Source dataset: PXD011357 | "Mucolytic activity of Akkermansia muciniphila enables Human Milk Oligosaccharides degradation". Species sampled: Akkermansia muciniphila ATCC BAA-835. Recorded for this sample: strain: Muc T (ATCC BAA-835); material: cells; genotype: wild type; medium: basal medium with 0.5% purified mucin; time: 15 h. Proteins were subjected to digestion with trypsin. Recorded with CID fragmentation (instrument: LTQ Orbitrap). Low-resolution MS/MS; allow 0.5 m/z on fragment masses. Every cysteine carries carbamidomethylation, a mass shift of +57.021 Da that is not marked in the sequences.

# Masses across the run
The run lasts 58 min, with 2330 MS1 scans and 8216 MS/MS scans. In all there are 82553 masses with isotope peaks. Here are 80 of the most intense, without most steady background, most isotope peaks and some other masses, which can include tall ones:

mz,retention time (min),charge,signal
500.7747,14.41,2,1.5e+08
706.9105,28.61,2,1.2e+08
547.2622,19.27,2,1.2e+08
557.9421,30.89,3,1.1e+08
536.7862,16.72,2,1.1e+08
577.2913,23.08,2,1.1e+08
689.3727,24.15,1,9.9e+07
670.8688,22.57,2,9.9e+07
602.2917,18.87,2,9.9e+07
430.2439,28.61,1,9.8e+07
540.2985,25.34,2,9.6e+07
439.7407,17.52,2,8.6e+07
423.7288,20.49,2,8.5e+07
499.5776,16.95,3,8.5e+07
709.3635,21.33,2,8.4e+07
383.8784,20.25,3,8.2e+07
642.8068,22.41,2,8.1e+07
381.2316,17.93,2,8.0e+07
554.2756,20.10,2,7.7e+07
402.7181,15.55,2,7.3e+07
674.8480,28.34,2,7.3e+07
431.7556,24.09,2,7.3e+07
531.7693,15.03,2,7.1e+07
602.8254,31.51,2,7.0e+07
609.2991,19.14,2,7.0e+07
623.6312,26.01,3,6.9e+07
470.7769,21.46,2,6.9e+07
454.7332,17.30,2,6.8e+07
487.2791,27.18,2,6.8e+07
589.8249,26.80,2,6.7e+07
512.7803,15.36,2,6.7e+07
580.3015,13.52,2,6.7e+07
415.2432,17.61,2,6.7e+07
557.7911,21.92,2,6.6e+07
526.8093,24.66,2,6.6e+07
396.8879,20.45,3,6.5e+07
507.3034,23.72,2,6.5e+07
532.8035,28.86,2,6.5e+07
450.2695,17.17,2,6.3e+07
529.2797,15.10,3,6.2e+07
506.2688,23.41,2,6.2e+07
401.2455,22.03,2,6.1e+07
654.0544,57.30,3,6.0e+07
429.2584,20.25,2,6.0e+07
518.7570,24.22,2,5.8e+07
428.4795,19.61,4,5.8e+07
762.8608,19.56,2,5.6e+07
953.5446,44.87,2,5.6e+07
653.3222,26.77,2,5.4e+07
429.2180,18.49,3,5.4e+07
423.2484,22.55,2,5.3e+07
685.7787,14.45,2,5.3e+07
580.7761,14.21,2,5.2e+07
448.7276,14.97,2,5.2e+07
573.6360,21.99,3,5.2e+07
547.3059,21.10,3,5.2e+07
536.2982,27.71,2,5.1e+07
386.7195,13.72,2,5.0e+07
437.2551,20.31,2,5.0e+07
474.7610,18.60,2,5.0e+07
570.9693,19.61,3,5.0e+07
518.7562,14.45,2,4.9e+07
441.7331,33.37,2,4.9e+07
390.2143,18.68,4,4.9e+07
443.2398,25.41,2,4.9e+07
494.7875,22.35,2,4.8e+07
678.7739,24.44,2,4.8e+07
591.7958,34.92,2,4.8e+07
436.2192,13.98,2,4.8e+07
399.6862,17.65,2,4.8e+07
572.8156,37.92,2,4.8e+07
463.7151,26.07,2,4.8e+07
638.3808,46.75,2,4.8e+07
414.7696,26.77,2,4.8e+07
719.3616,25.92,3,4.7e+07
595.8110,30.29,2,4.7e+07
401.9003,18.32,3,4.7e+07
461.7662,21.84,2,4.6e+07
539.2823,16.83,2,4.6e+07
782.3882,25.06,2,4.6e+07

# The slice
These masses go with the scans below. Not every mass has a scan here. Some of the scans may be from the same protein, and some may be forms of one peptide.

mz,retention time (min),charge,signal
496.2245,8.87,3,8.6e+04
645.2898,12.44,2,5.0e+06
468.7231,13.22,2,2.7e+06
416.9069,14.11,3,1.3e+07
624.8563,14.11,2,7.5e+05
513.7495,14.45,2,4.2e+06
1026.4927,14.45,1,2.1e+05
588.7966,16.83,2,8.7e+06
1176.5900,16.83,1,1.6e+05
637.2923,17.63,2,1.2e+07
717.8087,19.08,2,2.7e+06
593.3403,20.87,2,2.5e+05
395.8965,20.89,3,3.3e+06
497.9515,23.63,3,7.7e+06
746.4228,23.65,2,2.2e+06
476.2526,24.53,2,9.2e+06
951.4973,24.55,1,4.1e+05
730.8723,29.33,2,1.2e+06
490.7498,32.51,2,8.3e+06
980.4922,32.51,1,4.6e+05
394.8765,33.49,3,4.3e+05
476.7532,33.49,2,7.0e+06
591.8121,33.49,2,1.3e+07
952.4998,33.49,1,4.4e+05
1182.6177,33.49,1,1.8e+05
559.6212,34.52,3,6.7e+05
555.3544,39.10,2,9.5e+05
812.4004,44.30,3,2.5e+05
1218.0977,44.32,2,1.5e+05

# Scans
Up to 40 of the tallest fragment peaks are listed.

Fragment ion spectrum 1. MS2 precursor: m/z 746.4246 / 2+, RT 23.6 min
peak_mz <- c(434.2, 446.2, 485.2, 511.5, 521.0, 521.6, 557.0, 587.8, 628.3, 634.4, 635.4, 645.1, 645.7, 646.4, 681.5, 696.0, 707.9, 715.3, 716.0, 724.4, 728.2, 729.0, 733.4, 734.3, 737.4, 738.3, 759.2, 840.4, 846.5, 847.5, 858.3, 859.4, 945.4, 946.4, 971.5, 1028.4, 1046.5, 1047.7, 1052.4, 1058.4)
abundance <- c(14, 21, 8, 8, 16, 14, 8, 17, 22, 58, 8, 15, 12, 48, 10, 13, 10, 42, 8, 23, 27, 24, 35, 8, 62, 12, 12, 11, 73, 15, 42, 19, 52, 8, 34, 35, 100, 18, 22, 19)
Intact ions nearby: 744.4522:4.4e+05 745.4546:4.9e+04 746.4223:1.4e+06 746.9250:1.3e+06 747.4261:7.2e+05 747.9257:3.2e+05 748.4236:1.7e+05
Peptide call: TTDKTVLVLSSATR, 99%
From: beta-galactosidase (Amuc_0824, B2UQC2)
What each peak is: 434.2 = y4 | 446.2 = b4 | 521.0 = y5 or b10-H2O++ | 587.8 = y11++ | 628.3 = b6-H2O | 634.4 = y6 | 635.4 = y6 isotope | 646.4 = b6 | 696.0 = y13++ | 733.4 = y7 | 734.3 = y7 isotope | 737.4 = prec-H2O++ | 759.2 = b7 | 840.4 = b8-H2O | 846.5 = y8 | 847.5 = y8 isotope | 858.3 = b8 | 859.4 = b8 isotope | 945.4 = y9 | 946.4 = y9 isotope | 971.5 = b9 | 1046.5 = y10 | 1047.7 = y10 isotope | 1058.4 = b10

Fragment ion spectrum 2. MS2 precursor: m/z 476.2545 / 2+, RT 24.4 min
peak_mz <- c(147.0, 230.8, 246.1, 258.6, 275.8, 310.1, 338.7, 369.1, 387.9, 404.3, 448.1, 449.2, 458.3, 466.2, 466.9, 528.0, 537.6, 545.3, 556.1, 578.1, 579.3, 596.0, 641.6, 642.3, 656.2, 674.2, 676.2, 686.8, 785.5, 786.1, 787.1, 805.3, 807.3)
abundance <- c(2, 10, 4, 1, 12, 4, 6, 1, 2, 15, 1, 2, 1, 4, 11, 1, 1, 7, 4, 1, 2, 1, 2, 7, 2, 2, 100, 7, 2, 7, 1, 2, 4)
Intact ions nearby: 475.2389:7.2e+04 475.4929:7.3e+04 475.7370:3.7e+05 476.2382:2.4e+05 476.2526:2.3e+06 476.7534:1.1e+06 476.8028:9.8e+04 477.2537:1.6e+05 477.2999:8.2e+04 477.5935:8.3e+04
Peptide call: SGMPLGVYK, 99%
From: beta-galactosidase (Amuc_0824, B2UQC2)
What each peak is: 147.0 = y1 | 310.1 = y2 | 338.7 = y6++ | 404.3 = y7++ | 449.2 = y4-NH3 | 466.2 = y4 | 466.9 = prec-H2O++ | 579.3 = y5 | 642.3 = b7 | 676.2 = y6 | 805.3 = b8 | 807.3 = y7

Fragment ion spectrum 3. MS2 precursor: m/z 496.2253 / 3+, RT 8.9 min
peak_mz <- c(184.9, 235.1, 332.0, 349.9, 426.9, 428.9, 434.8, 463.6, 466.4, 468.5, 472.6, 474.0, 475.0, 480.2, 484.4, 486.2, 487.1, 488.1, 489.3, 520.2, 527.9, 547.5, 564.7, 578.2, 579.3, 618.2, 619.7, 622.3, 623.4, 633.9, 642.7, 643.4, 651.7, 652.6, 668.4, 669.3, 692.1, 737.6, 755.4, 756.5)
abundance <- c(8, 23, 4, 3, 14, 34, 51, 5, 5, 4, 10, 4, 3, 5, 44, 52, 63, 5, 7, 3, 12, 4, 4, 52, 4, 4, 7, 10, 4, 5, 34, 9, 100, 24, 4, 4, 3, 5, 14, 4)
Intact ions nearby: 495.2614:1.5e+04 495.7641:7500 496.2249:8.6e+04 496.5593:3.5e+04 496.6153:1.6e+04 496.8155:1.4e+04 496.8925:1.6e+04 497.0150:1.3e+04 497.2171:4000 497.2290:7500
Peptide call: AIM(ox)TSPDHPSGSDR, 90%
From: 3-deoxy-manno-octulosonate cytidylyltransferase (kdsB, B2ULW9)
What each peak is: 184.9 = b2 | 332.0 = b3 | 434.8 = y12+++ or b8++ | 472.6 = y13+++ | 484.4 = y9++ | 520.2 = b5 | 527.9 = y10++ | 578.2 = y11++ | 618.2 = y6 | 651.7 = y12++ | 755.4 = y7 | 756.5 = y7 isotope

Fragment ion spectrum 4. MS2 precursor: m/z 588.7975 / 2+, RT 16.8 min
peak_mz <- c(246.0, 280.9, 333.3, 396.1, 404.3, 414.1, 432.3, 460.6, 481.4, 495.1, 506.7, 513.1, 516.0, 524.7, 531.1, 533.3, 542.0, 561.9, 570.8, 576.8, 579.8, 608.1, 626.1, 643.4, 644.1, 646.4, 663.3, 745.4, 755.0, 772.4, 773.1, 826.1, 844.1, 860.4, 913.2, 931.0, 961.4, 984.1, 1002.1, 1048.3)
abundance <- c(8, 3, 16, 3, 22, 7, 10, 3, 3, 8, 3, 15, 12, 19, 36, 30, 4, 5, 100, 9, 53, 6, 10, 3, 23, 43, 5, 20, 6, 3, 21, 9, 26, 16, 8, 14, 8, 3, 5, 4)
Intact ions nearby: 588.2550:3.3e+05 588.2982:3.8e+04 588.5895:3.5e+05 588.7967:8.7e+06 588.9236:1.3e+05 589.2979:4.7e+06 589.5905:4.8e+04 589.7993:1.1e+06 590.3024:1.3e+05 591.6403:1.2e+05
Peptide call: GASTDVIEASAR, 99%
From: 2-isopropylmalate synthase (leuA, B2ULC1)
What each peak is: 246.0 = y2 | 333.3 = y3 | 404.3 = y4 | 414.1 = b5-H2O | 432.3 = b5 | 481.4 = y9++ | 513.1 = b6-H2O | 524.7 = y10++ | 531.1 = b6 | 533.3 = y5 | 579.8 = prec-H2O++ | 626.1 = b7-H2O | 644.1 = b7 | 646.4 = y6 | 745.4 = y7 | 773.1 = b8 | 844.1 = b9 | 860.4 = y8 | 913.2 = b10-H2O | 961.4 = y9 | 1048.3 = y10

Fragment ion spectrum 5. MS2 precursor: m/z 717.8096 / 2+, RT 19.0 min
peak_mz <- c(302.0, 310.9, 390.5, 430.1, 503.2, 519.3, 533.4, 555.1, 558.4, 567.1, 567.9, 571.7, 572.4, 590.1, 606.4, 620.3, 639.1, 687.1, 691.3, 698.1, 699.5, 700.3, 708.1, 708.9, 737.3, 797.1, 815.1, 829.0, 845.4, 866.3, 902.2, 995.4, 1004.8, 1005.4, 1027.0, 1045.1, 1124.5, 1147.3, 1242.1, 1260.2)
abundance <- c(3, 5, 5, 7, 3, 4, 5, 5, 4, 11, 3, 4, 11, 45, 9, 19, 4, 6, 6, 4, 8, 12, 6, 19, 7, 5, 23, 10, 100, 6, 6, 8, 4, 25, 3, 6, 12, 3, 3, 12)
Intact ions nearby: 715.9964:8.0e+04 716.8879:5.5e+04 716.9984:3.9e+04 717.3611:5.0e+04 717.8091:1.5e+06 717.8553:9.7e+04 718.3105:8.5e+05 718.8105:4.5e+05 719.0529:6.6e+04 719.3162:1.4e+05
Peptide call: DGEQCPGASMNLR, 99%
From: 2-isopropylmalate synthase (leuA, B2ULC1)
What each peak is: 302.0 = b3 | 430.1 = b4 | 503.2 = y9++ | 533.4 = y4 | 567.1 = y10++ | 590.1 = b5 | 620.3 = y5 | 687.1 = b6 | 691.3 = y6 | 708.9 = prec-H2O++ | 815.1 = b8 | 845.4 = y8 | 902.2 = b9 | 1005.4 = y9 | 1147.3 = b11

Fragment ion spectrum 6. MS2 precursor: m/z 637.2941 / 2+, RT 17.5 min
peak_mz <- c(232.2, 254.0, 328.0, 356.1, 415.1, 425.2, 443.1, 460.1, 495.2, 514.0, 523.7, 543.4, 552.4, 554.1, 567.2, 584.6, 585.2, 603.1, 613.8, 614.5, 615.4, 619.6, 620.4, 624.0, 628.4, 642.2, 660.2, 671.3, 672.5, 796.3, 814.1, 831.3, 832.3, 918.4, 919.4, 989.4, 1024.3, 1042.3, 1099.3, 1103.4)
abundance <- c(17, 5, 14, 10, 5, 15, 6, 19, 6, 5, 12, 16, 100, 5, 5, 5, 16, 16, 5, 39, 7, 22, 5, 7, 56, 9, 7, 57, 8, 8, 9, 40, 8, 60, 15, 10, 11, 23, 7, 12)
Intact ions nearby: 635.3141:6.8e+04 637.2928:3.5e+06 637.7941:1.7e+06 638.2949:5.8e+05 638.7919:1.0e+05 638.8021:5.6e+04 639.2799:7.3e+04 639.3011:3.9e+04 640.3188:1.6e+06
Peptide call: GLGGASCGPGPMGR, 99%
From: beta-galactosidase (Amuc_0824, B2UQC2)
What each peak is: 232.2 = y2 | 328.0 = a5 | 356.1 = b5 | 415.1 = a6 | 425.2 = b6-H2O | 460.1 = y4 | 495.2 = y10++ | 523.7 = y11++ | 543.4 = y12-H2O++ | 552.4 = y12++ | 585.2 = b7-H2O | 603.1 = b7 | 614.5 = y6 | 615.4 = y6 isotope | 628.4 = prec-H2O++ | 642.2 = b8-H2O | 660.2 = b8 | 671.3 = y7 | 672.5 = y7 isotope | 796.3 = b10-H2O | 814.1 = b10 or y8-NH3 | 831.3 = y8 | 832.3 = y8 isotope | 918.4 = y9 | 919.4 = y9 isotope | 989.4 = y10 | 1024.3 = b12-H2O | 1042.3 = b12 | 1099.3 = b13 | 1103.4 = y12

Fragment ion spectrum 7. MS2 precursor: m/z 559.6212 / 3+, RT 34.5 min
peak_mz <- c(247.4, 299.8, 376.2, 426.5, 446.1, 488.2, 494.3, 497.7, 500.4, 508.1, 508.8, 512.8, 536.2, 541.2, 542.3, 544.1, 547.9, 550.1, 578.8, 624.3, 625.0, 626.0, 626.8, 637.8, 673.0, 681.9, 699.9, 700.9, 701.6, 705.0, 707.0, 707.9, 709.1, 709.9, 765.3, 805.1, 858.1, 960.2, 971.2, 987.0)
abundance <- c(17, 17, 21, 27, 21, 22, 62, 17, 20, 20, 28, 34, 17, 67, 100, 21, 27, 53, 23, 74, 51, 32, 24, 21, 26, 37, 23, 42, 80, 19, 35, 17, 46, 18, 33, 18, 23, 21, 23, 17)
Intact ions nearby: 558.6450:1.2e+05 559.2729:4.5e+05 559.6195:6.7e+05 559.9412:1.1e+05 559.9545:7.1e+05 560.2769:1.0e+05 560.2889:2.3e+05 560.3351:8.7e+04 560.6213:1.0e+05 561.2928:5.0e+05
Peptide call: no reliable match

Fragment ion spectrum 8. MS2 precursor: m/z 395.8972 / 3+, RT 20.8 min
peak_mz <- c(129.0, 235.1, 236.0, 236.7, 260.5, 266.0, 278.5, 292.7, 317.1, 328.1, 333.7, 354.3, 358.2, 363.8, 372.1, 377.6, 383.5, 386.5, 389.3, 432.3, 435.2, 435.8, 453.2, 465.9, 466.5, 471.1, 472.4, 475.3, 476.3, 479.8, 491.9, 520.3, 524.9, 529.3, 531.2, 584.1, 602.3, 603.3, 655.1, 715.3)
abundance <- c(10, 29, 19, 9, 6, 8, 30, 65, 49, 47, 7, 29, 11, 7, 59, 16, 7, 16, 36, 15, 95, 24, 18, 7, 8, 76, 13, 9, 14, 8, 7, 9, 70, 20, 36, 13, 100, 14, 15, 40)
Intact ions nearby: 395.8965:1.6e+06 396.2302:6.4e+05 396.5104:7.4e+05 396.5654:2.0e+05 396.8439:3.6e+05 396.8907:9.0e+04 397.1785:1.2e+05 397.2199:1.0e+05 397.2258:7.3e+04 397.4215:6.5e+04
Peptide call: HPHVLAVDLGK, 99%
From: beta-galactosidase (Amuc_0824, B2UQC2)
What each peak is: 129.0 = y1-H2O | 235.1 = b2 | 266.0 = y5++ | 292.7 = b5++ | 317.1 = y3 | 328.1 = b6++ | 358.2 = y7++ | 372.1 = b3 | 377.6 = b7++ | 432.3 = y4 | 435.2 = b8++ | 453.2 = b4-H2O | 471.1 = b4 | 476.3 = y9++ | 491.9 = b9++ | 520.3 = b10++ | 524.9 = y10++ | 531.2 = y5 | 584.1 = b5 | 602.3 = y6 | 603.3 = y6 isotope | 655.1 = b6 | 715.3 = y7

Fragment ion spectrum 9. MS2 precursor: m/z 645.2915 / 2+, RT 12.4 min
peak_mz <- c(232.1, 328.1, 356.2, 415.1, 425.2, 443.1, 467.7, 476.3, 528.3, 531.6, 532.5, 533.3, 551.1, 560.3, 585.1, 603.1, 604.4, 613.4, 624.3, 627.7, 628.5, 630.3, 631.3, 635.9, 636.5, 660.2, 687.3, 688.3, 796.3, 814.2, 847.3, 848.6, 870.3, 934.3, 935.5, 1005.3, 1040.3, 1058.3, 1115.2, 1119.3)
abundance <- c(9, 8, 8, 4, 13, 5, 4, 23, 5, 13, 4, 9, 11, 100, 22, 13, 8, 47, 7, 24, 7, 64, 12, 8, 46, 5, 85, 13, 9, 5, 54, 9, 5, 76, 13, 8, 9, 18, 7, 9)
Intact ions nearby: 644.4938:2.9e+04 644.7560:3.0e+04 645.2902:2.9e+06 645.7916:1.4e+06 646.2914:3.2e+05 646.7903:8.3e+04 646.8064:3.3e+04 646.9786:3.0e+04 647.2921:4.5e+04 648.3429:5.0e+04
Compared with scan 6, this peptide measures about 15.99 Da heavier. Shared peaks include that scan's b5, b7, b8 and y2. Shifted by that mass: scan 6's b12 to 1058.3, y4 to 476.3, y6 to 630.3, y7 to 687.3, y8 to 847.3.
Peptide call: GLGGASCGPGPM(ox)GR, 99%
From: beta-galactosidase (Amuc_0824, B2UQC2)
What each peak is: 232.1 = y2 | 328.1 = a5 | 356.2 = b5 | 415.1 = a6 | 425.2 = b6-H2O | 443.1 = b6 | 467.7 = y9++ | 476.3 = y4 | 531.6 = y11++ | 533.3 = y5 | 560.3 = y12++ | 585.1 = b7-H2O | 603.1 = b7 | 630.3 = y6 | 631.3 = y6 isotope | 636.5 = prec-H2O++ | 660.2 = b8 | 687.3 = y7 | 688.3 = y7 isotope | 796.3 = b10-H2O | 814.2 = b10 | 847.3 = y8 | 934.3 = y9 | 935.5 = y9 isotope | 1005.3 = y10 | 1058.3 = b12 | 1119.3 = y12

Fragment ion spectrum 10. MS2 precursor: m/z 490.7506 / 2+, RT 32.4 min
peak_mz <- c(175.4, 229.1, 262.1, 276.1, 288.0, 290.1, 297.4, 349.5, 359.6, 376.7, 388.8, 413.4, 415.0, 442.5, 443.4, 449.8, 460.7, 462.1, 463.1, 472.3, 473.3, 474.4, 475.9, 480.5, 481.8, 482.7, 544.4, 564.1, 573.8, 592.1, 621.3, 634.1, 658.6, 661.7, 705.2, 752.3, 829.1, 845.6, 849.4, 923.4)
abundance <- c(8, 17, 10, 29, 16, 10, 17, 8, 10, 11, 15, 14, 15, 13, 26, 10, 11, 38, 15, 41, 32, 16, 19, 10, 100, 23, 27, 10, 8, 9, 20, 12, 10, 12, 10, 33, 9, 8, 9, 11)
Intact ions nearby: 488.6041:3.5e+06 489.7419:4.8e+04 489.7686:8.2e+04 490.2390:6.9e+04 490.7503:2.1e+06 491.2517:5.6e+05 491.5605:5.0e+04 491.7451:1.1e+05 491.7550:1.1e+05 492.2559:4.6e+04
Peptide call: LDMTMLTR, 98%
From: beta-galactosidase (Amuc_0824, B2UQC2)
What each peak is: 229.1 = b2 | 276.1 = y2 | 376.7 = y6++ | 481.8 = prec-H2O++ | 592.1 = b5 | 621.3 = y5 | 705.2 = b6 | 752.3 = y6 | 849.4 = y7-H2O

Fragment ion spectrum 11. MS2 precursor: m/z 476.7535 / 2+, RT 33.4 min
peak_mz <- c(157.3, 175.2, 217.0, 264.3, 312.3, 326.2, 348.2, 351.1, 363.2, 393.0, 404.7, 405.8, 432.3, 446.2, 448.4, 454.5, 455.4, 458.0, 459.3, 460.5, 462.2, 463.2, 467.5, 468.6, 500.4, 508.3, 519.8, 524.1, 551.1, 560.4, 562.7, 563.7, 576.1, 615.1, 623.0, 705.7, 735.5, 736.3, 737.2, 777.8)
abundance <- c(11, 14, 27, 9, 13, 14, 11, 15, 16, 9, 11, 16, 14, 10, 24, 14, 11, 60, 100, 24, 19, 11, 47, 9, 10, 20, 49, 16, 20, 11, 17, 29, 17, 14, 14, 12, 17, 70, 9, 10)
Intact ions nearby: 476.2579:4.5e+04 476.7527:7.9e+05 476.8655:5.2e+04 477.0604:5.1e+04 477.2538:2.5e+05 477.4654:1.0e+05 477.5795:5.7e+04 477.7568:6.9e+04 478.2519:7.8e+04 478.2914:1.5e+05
Peptide call: TDLDFLTK, 95%
From: 2-isopropylmalate synthase (leuA, B2ULC1)
What each peak is: 217.0 = b2 | 312.3 = y5++ | 467.5 = prec-H2O++ | 508.3 = y4 | 736.3 = y6 | 737.2 = y6 isotope

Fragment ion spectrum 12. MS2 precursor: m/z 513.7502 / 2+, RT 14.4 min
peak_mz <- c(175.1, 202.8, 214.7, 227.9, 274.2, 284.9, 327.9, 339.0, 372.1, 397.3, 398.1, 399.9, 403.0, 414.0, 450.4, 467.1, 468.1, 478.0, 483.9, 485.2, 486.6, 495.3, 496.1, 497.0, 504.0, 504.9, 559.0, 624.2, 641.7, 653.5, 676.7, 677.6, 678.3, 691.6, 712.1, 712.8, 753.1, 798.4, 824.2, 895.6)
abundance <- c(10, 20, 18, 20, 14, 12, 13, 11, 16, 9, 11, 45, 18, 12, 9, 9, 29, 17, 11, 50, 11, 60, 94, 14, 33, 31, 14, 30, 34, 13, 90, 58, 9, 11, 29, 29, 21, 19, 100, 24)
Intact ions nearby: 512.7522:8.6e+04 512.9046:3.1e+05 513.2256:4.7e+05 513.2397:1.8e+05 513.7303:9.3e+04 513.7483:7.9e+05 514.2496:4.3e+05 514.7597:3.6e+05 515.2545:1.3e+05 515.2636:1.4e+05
Peptide call: MAAEGVSYAK, 99%
From: 2-isopropylmalate synthase (leuA, B2ULC1)
What each peak is: 175.1 = a2 | 202.8 = b2 | 274.2 = b3 | 403.0 = b4 | 468.1 = y4 | 559.0 = b6 | 624.2 = y6 | 753.1 = y7 | 824.2 = y8

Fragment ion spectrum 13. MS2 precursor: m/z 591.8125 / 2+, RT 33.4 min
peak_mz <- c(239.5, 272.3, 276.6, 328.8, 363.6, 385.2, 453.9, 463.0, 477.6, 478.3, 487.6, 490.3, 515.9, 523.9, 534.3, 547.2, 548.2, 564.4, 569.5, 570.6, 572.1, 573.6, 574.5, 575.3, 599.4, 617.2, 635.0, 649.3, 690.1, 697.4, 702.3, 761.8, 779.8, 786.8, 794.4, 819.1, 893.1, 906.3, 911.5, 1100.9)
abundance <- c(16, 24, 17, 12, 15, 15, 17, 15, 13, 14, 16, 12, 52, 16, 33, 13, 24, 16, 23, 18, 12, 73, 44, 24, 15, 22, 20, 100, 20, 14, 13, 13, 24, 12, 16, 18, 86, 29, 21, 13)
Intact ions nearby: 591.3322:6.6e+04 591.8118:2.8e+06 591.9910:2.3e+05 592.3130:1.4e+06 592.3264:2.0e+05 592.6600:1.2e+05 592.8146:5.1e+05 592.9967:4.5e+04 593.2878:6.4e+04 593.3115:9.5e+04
Peptide call: EFSGITYLPR, 99%
From: beta-galactosidase (Amuc_0824, B2UQC2)
What each peak is: 272.3 = y2 | 385.2 = y3 | 453.9 = y8++ | 534.3 = b5 | 548.2 = y4 | 617.2 = b6-H2O | 635.0 = b6 | 649.3 = y5 | 819.1 = y7 | 906.3 = y8 | 911.5 = b8

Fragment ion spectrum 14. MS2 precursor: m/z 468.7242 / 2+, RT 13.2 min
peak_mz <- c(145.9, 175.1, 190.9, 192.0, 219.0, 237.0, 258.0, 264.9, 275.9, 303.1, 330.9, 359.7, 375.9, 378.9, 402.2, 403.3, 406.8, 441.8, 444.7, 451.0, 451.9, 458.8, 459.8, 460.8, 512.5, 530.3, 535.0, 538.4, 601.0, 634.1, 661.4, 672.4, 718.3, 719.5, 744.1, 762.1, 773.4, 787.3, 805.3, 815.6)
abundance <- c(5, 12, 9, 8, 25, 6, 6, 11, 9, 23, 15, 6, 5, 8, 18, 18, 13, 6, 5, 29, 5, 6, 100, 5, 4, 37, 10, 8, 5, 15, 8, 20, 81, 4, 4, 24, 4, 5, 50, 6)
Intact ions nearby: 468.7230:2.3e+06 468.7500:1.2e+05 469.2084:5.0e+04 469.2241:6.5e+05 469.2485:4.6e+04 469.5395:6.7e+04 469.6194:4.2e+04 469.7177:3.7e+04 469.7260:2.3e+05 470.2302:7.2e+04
Peptide call: MSGMQVQR, 99%
From: 2-isopropylmalate synthase (leuA, B2ULC1)
What each peak is: 175.1 = y1 | 190.9 = a2 | 219.0 = b2 | 258.0 = b3-H2O | 275.9 = b3 | 303.1 = y2 | 359.7 = y6++ | 402.2 = y3 | 403.3 = y7++ | 459.8 = prec-H2O++ | 530.3 = y4 | 535.0 = b5 | 634.1 = b6 | 661.4 = y5 | 718.3 = y6 | 762.1 = b7 | 787.3 = y7-H2O | 805.3 = y7

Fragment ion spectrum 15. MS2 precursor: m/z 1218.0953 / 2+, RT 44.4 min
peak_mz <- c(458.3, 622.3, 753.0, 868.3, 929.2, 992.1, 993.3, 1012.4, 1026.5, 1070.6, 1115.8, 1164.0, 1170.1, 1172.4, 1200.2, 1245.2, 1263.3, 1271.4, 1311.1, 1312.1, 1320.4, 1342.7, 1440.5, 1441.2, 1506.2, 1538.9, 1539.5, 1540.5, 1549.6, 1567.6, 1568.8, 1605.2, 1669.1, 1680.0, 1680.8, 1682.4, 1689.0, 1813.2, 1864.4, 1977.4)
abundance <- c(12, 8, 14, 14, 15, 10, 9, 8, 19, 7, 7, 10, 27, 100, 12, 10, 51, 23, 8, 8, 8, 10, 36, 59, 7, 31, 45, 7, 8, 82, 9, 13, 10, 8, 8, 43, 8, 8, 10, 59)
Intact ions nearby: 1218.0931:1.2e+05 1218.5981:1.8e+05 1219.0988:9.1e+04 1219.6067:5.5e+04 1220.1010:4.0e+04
Peptide call: ETYEVMDPQAVGWGATELPLTK, 90%
From: 2-isopropylmalate synthase (leuA, B2ULC1)
What each peak is: 458.3 = y4 | 622.3 = b5 | 753.0 = b6 | 929.2 = y9 | 1012.4 = y19-H2O++ | 1164.0 = b10 | 1172.4 = y11 | 1245.2 = b11-H2O | 1263.3 = b11 | 1271.4 = y12 | 1320.4 = b12 | 1342.7 = y13 | 1506.2 = b13 | 1549.6 = y15-H2O | 1567.6 = y15 | 1568.8 = y15 isotope | 1682.4 = y16 | 1864.4 = b17 | 1977.4 = b18

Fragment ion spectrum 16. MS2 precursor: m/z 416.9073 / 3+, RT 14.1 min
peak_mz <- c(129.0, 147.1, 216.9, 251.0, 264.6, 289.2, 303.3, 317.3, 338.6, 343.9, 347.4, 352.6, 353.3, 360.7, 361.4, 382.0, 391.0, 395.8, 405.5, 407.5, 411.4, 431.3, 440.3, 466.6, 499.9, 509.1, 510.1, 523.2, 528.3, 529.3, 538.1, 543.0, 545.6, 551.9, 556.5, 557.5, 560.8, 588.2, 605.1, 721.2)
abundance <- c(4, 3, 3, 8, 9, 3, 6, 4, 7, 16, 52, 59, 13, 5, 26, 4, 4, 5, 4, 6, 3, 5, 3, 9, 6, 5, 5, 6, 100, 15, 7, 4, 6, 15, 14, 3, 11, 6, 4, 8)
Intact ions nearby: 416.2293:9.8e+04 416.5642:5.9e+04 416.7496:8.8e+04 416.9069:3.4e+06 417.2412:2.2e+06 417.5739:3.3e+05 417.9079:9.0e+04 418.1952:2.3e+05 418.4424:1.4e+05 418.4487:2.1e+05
Peptide call: HLKENVPNIGK, 99%
From: 2-isopropylmalate synthase (leuA, B2ULC1)
What each peak is: 129.0 = y1-H2O | 147.1 = y1 | 251.0 = b2 | 264.6 = y5++ | 317.3 = y3 | 352.6 = b6-H2O++ or b6-NH3++ | 361.4 = b6++ | 431.3 = y4 | 466.6 = b8++ | 499.9 = y9++ | 523.2 = b9++ | 528.3 = y5 | 529.3 = y5 isotope | 551.9 = b10++ | 556.5 = y10++ | 721.2 = b6

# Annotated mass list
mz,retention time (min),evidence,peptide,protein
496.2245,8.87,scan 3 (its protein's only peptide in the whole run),AIM(ox)TSPDHPSGSDR,kdsB (rests on one peptide)
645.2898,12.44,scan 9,GLGGASCGPGPM(ox)GR,beta-galactosidase (B2UQC2)
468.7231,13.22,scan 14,MSGMQVQR,leuA
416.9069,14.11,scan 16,HLKENVPNIGK,leuA
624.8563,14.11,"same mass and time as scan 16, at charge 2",HLKENVPNIGK,leuA
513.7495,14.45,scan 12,MAAEGVSYAK,leuA
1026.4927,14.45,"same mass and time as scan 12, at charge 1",MAAEGVSYAK,leuA
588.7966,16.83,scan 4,GASTDVIEASAR,leuA
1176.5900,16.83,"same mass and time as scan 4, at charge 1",GASTDVIEASAR,leuA
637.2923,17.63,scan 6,GLGGASCGPGPMGR,beta-galactosidase (B2UQC2)
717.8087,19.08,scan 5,DGEQCPGASMNLR,leuA
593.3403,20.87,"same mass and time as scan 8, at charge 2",HPHVLAVDLGK,beta-galactosidase (B2UQC2)
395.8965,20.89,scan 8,HPHVLAVDLGK,beta-galactosidase (B2UQC2)
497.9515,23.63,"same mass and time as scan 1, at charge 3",TTDKTVLVLSSATR,beta-galactosidase (B2UQC2)
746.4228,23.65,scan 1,TTDKTVLVLSSATR,beta-galactosidase (B2UQC2)
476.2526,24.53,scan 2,SGMPLGVYK,beta-galactosidase (B2UQC2)
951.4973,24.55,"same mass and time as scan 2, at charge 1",SGMPLGVYK,beta-galactosidase (B2UQC2)
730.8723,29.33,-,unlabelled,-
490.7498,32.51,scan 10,LDMTMLTR,beta-galactosidase (B2UQC2)
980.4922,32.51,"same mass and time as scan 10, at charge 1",LDMTMLTR,beta-galactosidase (B2UQC2)
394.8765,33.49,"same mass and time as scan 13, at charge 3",EFSGITYLPR,beta-galactosidase (B2UQC2)
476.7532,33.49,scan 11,TDLDFLTK,leuA
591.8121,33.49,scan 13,EFSGITYLPR,beta-galactosidase (B2UQC2)
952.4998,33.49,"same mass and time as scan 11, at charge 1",TDLDFLTK,leuA
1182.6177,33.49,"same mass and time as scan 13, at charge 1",EFSGITYLPR,beta-galactosidase (B2UQC2)
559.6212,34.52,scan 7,unlabelled,-
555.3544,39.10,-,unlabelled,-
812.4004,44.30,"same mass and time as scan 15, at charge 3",ETYEVMDPQAVGWGATELPLTK,leuA
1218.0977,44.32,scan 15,ETYEVMDPQAVGWGATELPLTK,leuA

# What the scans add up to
- Scans 1, 2, 6, 8, 9, 10 and 13: 6 peptides of beta-galactosidase (Amuc_0824, B2UQC2). These scans cover residues 979-987, 1055-1082, 1116-1123, 1165-1175 and 1178-1187 of its 1264 residues.
- Scans 4, 5, 11, 12, 14, 15 and 16: 7 peptides of 2-isopropylmalate synthase (leuA, B2ULC1). These scans cover residues 14-26, 122-131, 147-154, 187-197, 278-285, 311-332 and 481-492 of its 518 residues.